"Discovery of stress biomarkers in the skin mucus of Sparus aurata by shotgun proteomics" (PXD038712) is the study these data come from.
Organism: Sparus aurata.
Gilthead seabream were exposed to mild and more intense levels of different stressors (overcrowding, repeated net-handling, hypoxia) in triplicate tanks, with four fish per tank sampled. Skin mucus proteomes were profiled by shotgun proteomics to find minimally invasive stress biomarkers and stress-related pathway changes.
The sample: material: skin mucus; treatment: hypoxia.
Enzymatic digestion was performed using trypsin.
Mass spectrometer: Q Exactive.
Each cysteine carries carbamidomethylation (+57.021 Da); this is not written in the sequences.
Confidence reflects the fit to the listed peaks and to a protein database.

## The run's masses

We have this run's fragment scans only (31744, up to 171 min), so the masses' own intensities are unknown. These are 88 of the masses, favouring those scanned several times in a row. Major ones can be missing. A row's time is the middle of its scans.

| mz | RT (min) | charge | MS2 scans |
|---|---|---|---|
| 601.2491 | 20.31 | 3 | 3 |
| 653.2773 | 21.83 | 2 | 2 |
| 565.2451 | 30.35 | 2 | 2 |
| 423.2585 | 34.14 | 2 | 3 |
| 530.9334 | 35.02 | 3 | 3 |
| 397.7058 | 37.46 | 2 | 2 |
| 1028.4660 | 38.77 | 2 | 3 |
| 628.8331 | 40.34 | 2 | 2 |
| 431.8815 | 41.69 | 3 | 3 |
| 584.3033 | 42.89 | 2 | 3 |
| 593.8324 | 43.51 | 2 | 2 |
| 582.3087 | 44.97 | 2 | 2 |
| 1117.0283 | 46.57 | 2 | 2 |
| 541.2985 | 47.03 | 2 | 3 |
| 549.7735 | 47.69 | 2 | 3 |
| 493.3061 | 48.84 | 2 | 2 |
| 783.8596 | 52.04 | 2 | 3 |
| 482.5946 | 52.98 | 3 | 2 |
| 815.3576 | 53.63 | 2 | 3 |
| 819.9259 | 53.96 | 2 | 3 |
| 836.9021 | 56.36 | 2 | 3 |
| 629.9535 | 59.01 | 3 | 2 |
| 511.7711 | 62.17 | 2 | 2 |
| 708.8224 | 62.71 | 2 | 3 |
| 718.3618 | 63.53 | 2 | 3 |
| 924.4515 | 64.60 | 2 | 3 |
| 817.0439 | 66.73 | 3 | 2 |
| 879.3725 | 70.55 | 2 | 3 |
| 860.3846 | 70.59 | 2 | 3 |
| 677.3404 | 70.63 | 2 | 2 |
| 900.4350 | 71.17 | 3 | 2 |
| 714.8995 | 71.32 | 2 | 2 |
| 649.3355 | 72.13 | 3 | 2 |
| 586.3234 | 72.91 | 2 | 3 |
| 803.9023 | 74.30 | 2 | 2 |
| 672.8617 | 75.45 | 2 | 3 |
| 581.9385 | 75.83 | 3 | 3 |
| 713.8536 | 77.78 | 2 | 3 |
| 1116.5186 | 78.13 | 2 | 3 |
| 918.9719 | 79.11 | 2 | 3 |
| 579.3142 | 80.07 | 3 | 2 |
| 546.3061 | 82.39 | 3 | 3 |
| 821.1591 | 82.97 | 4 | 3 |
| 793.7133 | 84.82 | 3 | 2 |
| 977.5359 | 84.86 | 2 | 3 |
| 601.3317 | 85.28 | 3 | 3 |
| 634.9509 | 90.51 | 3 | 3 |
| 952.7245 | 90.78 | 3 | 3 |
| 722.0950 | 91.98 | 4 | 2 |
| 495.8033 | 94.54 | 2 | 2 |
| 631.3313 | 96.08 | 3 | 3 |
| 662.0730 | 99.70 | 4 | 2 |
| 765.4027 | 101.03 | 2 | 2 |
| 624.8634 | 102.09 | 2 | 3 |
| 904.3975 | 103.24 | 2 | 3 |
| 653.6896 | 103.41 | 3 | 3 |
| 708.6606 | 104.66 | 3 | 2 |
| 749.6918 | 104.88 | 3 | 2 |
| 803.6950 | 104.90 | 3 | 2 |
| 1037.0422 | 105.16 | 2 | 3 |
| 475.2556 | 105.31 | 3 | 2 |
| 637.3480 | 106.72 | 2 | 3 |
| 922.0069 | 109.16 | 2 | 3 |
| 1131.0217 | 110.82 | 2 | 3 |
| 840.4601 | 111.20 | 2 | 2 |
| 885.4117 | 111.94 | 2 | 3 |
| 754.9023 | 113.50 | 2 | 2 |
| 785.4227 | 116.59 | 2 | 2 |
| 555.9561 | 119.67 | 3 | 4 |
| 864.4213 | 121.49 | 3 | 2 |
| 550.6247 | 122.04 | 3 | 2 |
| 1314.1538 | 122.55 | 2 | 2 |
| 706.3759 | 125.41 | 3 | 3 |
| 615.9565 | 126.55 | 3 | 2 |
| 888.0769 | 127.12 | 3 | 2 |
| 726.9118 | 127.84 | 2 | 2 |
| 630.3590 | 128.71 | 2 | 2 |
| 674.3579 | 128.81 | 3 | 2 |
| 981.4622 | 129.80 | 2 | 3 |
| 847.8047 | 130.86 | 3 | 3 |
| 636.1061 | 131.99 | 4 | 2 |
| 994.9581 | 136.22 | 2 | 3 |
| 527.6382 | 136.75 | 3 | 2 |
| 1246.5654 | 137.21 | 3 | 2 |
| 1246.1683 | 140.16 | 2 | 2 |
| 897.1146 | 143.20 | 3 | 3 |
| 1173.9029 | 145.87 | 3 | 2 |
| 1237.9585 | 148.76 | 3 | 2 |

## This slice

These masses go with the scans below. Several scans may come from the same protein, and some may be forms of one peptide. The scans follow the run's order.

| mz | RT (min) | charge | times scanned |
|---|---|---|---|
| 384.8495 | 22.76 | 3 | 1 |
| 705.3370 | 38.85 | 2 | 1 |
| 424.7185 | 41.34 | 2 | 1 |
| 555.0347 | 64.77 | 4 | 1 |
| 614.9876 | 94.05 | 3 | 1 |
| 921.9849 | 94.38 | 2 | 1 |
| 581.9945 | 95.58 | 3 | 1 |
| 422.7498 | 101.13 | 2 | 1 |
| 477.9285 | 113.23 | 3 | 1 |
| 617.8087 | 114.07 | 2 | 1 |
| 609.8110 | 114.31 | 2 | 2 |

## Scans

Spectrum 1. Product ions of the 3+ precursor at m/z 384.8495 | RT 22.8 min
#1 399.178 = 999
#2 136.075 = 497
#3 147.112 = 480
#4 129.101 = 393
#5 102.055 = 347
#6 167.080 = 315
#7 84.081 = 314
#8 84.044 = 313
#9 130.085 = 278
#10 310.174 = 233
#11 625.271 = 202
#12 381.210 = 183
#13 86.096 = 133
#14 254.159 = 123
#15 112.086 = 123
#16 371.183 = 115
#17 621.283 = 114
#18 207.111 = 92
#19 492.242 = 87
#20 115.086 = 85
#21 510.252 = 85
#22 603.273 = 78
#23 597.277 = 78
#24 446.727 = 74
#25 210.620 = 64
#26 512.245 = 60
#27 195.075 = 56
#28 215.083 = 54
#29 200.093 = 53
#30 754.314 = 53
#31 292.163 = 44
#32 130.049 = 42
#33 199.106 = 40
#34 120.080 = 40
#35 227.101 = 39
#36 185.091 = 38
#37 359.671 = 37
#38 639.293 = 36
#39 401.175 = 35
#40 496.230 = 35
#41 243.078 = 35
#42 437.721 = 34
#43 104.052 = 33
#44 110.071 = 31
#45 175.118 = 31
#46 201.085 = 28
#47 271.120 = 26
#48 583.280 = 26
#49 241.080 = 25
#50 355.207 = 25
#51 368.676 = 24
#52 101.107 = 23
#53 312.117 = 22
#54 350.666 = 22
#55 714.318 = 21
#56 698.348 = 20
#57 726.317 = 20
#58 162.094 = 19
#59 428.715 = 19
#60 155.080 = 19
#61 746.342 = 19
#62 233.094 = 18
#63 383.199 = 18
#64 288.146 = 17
Marked peaks:
ion	m/z
y1	147.112
y2	310.174
y3	381.210
y4	510.252
y5	639.293
y6 2+	368.676
y7 2+	446.727
y8 2+	512.245
y1-H2O	129.101
y1-NH3	130.085
y2-H2O	292.163
y4-H2O	492.242
y5-H2O	621.283
y6-H2O 2+	359.671
y7-H2O 2+	437.721
b2-H2O	243.078
b3-H2O	399.178
b3-H2O 2+	200.093
b4-H2O	496.230
b5-H2O	625.271
b6-H2O	754.314
a1	102.055
a2	233.094
int PE-CO	199.106
int EA	201.085
int PE	227.101
int RP	254.159
int MR	288.146
int RPE	383.199
Imm-E-H2O	84.044
Imm-K-NH3	84.081
Imm-K	101.107
Imm-M	104.052
Imm-R-NH3	112.086
Imm-Y	136.075
First choice: EMRPEEAYK (0.99)
Protein: Periplakin (PPL, A0A671V0I1)

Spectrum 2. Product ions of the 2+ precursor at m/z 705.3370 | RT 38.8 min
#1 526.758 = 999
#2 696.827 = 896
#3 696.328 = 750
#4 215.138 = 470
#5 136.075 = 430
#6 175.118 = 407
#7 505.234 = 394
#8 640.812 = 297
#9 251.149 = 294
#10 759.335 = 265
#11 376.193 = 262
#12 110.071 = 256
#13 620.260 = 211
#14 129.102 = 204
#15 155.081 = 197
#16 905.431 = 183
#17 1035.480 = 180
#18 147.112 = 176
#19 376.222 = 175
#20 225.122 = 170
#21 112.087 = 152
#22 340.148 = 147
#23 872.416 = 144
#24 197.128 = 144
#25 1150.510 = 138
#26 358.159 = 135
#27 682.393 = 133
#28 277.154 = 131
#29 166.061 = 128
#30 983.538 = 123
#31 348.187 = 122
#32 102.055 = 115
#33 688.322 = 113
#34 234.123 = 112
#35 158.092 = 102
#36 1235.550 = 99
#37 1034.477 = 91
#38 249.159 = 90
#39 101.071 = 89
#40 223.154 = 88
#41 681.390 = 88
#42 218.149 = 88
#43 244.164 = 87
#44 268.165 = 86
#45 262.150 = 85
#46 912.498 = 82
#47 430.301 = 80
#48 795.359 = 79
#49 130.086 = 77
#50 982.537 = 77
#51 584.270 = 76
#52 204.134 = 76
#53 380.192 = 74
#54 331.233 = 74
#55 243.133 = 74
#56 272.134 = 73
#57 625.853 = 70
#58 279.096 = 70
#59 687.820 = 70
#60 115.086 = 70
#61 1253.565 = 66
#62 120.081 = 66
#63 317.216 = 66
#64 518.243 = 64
Marked peaks:
ion	m/z
y1	175.118
y3	376.193
y4	505.234
y5	620.260
y8 2+	526.758
y9 2+	584.270
y10 2+	640.812
b2	243.133
b3	358.159
b7	905.431
b8	1034.477
b10	1235.550
y1-NH3	158.092
y2-NH3	272.134
y6-NH3	759.335
y7-NH3	872.416
y8-NH3	1035.480
y8-NH3 2+	518.243
y9-NH3	1150.510
b2-H2O	225.122
b3-H2O	340.148
a1	102.055
a2	215.138
p-H2O 2+	696.328
p-NH3 2+	696.827
int YI-CO	249.159
int YI	277.154
int DY	279.096
Imm-R-NH3	112.087
Imm-Y	136.075
First choice: ELDYIRDESNR (0.99)
Protein: Periplakin (PPL, A0A671V0I1)

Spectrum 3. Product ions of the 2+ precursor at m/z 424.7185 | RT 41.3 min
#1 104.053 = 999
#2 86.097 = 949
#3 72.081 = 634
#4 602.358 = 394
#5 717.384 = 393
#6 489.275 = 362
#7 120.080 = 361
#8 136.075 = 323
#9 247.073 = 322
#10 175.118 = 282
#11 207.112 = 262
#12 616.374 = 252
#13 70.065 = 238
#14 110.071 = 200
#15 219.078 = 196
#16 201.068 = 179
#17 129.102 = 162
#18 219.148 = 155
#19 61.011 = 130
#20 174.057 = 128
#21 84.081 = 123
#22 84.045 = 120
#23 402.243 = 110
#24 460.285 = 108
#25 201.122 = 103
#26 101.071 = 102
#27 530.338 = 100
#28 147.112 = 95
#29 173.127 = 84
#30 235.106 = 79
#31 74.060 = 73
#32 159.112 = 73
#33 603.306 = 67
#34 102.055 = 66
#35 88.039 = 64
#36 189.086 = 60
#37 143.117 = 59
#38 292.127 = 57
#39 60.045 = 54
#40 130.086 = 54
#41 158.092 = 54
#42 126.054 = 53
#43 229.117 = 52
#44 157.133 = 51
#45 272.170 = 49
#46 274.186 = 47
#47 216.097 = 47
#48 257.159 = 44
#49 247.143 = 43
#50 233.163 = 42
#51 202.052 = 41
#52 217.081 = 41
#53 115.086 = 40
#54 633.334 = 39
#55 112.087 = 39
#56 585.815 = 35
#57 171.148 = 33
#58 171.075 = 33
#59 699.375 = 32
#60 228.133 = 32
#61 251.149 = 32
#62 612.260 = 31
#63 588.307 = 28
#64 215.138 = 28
Marked peaks:
ion	m/z
y1	175.118
y2	274.186
y3	402.243
y4	489.275
y5	602.358
y6	717.384
b2	247.073
y1-NH3	158.092
y2-NH3	257.159
y6-H2O	699.375
a2	219.078
int LS-CO	173.127
int LS	201.122
int SQ	216.097
int QV	228.133
int DL	229.117
Imm-S	60.045
Imm-V	72.081
Imm-Q-NH3	84.045
Imm-L/I	86.097
Imm-D	88.039
Imm-Q	101.071
Imm-M	104.053
Imm-R-NH3	112.087
First choice: MDLSQVR (0.98)
Protein: Periplakin (PPL, A0A671V0I1)

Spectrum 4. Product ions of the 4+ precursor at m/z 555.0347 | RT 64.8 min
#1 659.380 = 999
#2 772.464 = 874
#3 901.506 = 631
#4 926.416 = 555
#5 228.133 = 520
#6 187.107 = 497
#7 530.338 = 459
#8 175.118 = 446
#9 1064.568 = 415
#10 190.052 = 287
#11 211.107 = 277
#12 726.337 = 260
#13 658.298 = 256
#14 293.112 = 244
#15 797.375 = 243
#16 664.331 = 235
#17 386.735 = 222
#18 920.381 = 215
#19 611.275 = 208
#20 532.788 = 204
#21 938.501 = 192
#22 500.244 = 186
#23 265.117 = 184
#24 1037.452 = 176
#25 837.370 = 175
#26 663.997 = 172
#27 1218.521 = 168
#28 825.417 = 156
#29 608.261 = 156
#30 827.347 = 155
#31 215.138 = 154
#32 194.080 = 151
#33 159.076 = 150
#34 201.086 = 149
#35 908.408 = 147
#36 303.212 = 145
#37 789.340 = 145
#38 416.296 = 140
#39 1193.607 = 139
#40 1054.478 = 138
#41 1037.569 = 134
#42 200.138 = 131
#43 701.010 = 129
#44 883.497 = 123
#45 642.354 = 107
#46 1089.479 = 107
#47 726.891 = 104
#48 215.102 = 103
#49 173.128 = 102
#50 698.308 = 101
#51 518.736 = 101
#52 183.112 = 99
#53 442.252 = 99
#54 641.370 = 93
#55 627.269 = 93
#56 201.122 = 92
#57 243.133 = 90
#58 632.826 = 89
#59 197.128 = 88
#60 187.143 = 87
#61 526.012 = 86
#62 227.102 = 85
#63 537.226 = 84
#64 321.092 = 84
Marked peaks:
ion	m/z
y1	175.118
y2	303.212
y3	416.296
y4	530.338
y5	659.380
y6	772.464
y6 2+	386.735
y7	901.506
y8	1064.568
y8 2+	532.788
y9	1193.607
y10 2+	632.826
y16 3+	663.997
b2	228.133
y5-H2O	641.370
y5-NH3	642.354
y7-H2O	883.497
y7-H2O 2+	442.252
b2-NH3	211.107
a2	200.138
int EA	201.086
int EI-CO	215.138
int PE	227.102
int EI	243.133
int EY-CO	265.117
int EY	293.112
int VERD	500.244
y16 3+ isotope	664.331
First choice: VQVERDPEAEYEIENLKR (0.99)
Protein: Periplakin (PPL, A0A671V0I1)

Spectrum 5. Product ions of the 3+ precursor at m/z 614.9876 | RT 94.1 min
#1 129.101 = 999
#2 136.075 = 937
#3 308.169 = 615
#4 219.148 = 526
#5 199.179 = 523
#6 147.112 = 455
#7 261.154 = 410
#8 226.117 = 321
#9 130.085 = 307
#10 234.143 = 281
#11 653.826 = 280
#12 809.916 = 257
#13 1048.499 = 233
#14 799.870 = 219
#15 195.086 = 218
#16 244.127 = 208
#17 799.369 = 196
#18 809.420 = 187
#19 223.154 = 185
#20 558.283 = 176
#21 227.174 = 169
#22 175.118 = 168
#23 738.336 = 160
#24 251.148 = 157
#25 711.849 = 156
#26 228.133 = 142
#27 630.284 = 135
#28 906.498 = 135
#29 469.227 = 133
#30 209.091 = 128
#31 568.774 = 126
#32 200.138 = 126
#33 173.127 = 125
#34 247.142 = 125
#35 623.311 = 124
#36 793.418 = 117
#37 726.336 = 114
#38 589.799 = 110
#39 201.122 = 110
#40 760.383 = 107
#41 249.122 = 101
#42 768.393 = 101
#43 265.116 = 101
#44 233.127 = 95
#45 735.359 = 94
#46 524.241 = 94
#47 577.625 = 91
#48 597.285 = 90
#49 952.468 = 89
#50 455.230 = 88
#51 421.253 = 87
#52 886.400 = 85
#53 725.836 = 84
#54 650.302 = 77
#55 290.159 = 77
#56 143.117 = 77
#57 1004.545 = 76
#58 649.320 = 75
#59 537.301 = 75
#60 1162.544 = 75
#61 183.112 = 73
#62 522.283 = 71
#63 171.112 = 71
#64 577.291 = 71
Marked peaks:
ion	m/z
y1	147.112
y2	261.154
y4	537.301
y6	793.418
y7	906.498
y8 2+	522.283
y11 2+	711.849
y12 2+	768.393
y13 3+	558.283
y14 3+	577.291
b2	171.112
b3	308.169
b4	421.253
b8 2+	469.227
b10 2+	589.799
b11 2+	653.826
b12 2+	735.359
y1-H2O	129.101
y1-NH3	130.085
y2-NH3	244.127
b3-H2O	290.159
a2	143.117
Imm-Y	136.075
y14 3+ isotope	577.625
First choice: LGHISEYHLQQYINK (0.99)
Protein: Periplakin (PPL, A0A671V0I1)

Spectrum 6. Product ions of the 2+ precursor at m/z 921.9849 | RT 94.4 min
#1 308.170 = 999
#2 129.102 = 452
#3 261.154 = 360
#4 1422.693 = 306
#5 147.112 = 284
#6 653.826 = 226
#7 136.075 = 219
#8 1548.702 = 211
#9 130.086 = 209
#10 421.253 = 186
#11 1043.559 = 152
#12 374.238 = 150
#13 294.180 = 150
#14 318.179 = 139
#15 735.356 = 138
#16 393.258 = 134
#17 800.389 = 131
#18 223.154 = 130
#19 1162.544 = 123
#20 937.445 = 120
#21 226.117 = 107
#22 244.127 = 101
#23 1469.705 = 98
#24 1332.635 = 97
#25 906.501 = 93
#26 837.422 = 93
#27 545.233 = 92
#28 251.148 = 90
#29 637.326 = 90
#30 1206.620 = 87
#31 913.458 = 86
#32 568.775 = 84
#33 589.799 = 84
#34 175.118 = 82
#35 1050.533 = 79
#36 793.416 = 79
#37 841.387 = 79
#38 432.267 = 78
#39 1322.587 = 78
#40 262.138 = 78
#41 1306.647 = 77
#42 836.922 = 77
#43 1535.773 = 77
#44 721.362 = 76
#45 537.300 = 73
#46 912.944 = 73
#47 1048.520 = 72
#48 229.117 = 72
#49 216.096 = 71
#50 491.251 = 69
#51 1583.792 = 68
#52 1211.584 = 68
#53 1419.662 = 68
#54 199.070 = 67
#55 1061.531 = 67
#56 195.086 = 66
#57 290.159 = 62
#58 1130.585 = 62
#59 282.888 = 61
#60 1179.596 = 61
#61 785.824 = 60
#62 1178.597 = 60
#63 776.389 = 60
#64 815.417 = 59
Same neutral mass as scan 5, in a different charge state and at about the same time. Shared peaks include that scan's b10 2+, b11 2+, b12 2+, y1, y2, y4, y6 and y7.
Marked peaks:
ion	m/z
y1	147.112
y2	261.154
y3	374.238
y4	537.300
y6	793.416
y7	906.501
y8	1043.559
y9	1206.620
y11	1422.693
y12	1535.773
y13 2+	836.922
b3	308.170
b4	421.253
b6	637.326
b7	800.389
b8	937.445
b9	1050.533
b10	1178.597
b10 2+	589.799
b11	1306.647
b11 2+	653.826
b12	1469.705
b12 2+	735.356
y1-H2O	129.102
y1-NH3	130.086
y2-NH3	244.127
y6-NH3	776.389
b3-H2O	290.159
a4	393.258
p-NH3 2+	913.458
int GH	195.086
int HI-CO	223.154
int HI	251.148
Imm-Y	136.075
y13 2+ isotope	837.422
b10 isotope	1179.596
First choice: LGHISEYHLQQYINK (0.90)
Protein: Periplakin (PPL, A0A671V0I1)

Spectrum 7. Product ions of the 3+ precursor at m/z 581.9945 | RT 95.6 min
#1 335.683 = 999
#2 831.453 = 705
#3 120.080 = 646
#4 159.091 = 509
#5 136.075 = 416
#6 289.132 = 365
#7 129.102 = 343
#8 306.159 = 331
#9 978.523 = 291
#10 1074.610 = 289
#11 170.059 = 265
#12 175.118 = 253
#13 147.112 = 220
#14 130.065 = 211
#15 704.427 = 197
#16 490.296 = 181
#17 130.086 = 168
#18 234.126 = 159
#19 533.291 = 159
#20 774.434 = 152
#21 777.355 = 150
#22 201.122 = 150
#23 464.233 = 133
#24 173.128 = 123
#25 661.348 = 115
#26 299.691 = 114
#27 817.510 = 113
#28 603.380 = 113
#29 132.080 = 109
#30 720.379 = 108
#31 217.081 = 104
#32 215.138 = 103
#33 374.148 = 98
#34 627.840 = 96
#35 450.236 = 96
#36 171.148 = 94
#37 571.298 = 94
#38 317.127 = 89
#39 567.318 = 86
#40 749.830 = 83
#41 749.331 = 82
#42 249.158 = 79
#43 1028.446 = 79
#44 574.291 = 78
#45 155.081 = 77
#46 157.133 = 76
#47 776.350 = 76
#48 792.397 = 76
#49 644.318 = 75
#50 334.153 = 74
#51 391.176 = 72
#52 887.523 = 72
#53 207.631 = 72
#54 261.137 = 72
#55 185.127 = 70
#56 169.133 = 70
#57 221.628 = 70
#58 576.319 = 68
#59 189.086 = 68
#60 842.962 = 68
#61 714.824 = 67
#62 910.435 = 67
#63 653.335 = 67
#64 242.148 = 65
Marked peaks:
ion	m/z
y1	175.118
y4	490.296
y5	603.380
y6	704.427
y7	817.510
y9	1074.610
b3 2+	221.628
b5 2+	335.683
b7 2+	464.233
b9 2+	571.298
b10 2+	627.840
b5-NH3	653.335
b7-NH3	910.435
p-NH3 3+	576.319
First choice: RRELDQELTILTTR (0.99)
Protein: Periplakin (PPL, A0A671V0I1)

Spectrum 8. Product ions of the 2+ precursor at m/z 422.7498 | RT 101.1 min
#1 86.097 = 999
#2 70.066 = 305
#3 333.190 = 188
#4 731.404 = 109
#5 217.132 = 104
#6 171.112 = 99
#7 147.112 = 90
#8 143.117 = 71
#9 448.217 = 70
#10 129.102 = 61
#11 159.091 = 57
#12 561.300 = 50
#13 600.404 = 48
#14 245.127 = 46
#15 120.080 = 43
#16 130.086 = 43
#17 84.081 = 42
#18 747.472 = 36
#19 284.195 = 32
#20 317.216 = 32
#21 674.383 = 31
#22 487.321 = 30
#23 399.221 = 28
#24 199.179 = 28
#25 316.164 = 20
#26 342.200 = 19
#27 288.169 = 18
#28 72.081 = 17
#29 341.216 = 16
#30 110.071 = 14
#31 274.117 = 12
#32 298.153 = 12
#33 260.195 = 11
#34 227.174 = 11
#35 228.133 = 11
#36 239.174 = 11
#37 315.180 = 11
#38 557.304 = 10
Marked peaks:
ion	m/z
y1	147.112
y2	333.190
y3	448.217
y4	561.300
y5	674.383
y6	731.404
b2	171.112
b3	284.195
y1-H2O	129.102
y1-NH3	130.086
y2-H2O	315.180
y2-NH3	316.164
a2	143.117
int LI-CO	199.179
int LI	227.174
int LID	342.200
int GLID	399.221
Imm-K-NH3	84.081
Imm-L/I	86.097
Imm-W	159.091
First choice: LGLIDWK (0.99)
Protein: Periplakin (PPL, A0A671V0I1)

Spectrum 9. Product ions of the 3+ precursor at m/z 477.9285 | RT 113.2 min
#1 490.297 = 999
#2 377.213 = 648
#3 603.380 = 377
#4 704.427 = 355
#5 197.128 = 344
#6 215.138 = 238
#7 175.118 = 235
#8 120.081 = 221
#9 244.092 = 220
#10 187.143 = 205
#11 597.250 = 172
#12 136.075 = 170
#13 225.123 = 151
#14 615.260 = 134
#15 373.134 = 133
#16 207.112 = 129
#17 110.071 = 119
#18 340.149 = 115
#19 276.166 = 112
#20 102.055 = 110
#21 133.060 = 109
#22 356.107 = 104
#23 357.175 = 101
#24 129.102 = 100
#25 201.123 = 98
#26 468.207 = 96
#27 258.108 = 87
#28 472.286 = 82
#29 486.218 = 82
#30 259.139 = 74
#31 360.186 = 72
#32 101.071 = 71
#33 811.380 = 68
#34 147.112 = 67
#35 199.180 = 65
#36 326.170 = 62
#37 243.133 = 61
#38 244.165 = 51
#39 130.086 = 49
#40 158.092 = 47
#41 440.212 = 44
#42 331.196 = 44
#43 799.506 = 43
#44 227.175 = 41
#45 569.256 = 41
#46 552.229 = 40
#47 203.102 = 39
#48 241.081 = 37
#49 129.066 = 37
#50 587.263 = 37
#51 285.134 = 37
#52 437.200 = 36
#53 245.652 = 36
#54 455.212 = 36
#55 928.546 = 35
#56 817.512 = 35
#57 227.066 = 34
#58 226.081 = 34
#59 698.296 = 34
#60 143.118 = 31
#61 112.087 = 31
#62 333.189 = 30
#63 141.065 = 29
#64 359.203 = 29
Against scan 7, the neutral mass is about 312.20 Da lighter. Recurring here: that scan's y1, y4, y5, y6 and y7.
Marked peaks:
ion	m/z
y1	175.118
y2	276.166
y3	377.213
y4	490.297
y4 2+	245.652
y5	603.380
y6	704.427
y7	817.512
b2	243.133
b4	486.218
b5	615.260
y1-NH3	158.092
y2-NH3	259.139
y3-H2O	359.203
y3-NH3	360.186
y4-H2O	472.286
y7-H2O	799.506
y8-H2O	928.546
b2-H2O	225.123
b3-H2O	340.149
b4-H2O	468.207
b5-H2O	597.250
b7-H2O	811.380
a1	102.055
a2	215.138
a5	587.263
int IL-CO	199.180
int TT	203.102
int IL	227.175
int DQ	244.092
int QE	258.108
int LDQ	357.175
int DQE	373.134
Imm-Q	101.071
Imm-R-NH3	112.087
First choice: ELDQELTILTTR (0.99)
Protein: Periplakin (PPL, A0A671V0I1)

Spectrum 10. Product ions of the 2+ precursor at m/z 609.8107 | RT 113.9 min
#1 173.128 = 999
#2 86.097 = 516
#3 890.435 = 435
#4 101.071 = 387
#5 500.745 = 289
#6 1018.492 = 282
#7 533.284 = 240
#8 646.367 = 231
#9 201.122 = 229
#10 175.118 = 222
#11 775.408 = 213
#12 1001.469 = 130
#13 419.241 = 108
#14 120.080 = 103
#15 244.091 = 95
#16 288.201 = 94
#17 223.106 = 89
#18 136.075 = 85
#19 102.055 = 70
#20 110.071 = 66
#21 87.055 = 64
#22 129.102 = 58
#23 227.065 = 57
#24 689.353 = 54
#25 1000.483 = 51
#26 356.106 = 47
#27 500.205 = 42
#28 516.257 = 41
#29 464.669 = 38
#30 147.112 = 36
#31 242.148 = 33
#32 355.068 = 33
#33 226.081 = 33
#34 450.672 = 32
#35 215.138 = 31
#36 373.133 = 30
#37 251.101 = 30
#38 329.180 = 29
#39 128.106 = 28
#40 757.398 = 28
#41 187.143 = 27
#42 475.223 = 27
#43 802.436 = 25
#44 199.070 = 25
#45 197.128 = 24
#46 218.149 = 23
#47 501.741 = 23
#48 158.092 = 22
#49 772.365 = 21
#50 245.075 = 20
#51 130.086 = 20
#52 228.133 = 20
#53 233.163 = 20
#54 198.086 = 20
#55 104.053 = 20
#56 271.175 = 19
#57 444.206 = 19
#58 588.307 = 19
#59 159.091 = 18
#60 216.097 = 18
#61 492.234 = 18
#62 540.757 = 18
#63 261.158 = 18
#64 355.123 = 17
Marked peaks:
ion	m/z
y1	175.118
y2	288.201
y3	419.241
y4	533.284
y5	646.367
y6	775.408
y7	890.435
y8	1018.492
b2	201.122
b3	329.180
b4	444.206
y1-NH3	158.092
y2-NH3	271.175
y4-NH3	516.257
y6-H2O	757.398
y8-H2O	1000.483
y8-NH3	1001.469
y8-H2O 2+	500.745
a2	173.128
int QD-CO	216.097
int DE-H2O	227.065
int LN	228.133
int LQ	242.148
int QD	244.091
int DE	245.075
int QDE-H2O	355.123
int QDE	373.133
Imm-L/I	86.097
Imm-N	87.055
Imm-Q	101.071
Imm-E	102.055
Imm-M	104.053
First choice: SLQDELNMLR (0.99)
Protein: Periplakin (PPL, A0A671V0I1)

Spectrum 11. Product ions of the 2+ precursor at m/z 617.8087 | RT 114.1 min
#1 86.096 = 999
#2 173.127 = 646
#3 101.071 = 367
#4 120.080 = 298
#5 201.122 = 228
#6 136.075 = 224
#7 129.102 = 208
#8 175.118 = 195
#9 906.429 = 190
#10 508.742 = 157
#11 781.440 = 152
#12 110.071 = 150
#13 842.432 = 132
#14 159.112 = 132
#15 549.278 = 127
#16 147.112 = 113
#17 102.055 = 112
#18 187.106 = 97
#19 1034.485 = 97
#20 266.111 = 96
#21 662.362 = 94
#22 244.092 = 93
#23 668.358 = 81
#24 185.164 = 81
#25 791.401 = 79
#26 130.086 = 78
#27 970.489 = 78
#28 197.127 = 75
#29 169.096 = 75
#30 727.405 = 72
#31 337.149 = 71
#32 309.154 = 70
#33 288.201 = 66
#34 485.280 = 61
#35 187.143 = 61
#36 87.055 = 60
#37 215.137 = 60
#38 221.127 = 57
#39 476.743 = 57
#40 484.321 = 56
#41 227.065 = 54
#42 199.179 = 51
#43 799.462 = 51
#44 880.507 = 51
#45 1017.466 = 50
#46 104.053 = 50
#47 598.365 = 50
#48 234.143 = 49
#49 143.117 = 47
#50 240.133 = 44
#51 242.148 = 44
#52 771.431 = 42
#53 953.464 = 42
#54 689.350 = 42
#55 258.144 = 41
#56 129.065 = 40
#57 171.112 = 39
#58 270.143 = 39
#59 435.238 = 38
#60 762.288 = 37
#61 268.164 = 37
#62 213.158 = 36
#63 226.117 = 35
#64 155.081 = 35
Relative to scan 10, this peptide measures about 16.00 Da heavier. Recurring here: scan 10's b2, y1 and y2. Moved by the same mass: that scan's y3 to 435.238, y4 to 549.278, y5 to 662.362, y6 to 791.401, y7 to 906.429.
Marked peaks:
ion	m/z
y1	175.118
y2	288.201
y3	435.238
y4	549.278
y5	662.362
y6	791.401
y7	906.429
y8	1034.485
b2	201.122
y4-CH4SO	485.280
y5-CH4SO	598.365
y6-CH4SO	727.405
y7-CH4SO	842.432
y8-CH4SO	970.489
y8-NH3	1017.466
y8-H2O 2+	508.742
a2	173.127
int LQ	242.148
int QD	244.092
Imm-L/I	86.096
Imm-N	87.055
Imm-Q	101.071
Imm-E	102.055
Imm-M	104.053
First choice: SLQDELNM[+15.9949]LR (0.99)
Protein: Periplakin (PPL, A0A671V0I1)

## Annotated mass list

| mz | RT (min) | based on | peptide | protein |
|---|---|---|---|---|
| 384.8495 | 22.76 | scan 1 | EMRPEEAYK | PPL |
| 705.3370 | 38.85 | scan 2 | ELDYIRDESNR | PPL |
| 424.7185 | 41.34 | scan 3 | MDLSQVR | PPL |
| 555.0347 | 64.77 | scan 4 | VQVERDPEAEYEIENLKR | PPL |
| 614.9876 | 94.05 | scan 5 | LGHISEYHLQQYINK | PPL |
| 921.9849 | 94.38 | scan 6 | LGHISEYHLQQYINK | PPL |
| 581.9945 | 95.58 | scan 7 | RRELDQELTILTTR | PPL |
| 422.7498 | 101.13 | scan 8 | LGLIDWK | PPL |
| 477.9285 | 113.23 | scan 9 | ELDQELTILTTR | PPL |
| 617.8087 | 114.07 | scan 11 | SLQDELNM[+15.9949]LR | PPL |
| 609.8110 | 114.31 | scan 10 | SLQDELNMLR | PPL |

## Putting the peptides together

- Scans 1, 2, 3, 4, 5, 6, 7, 8, 9, 10 and 11: 9 peptides of Periplakin (PPL, A0A671V0I1). These scans cover residues 1212-1221, 1342-1348, 1506-1523, 1532-1545, 1559-1569, 1670-1685 and 1729-1743 of its 1758 residues.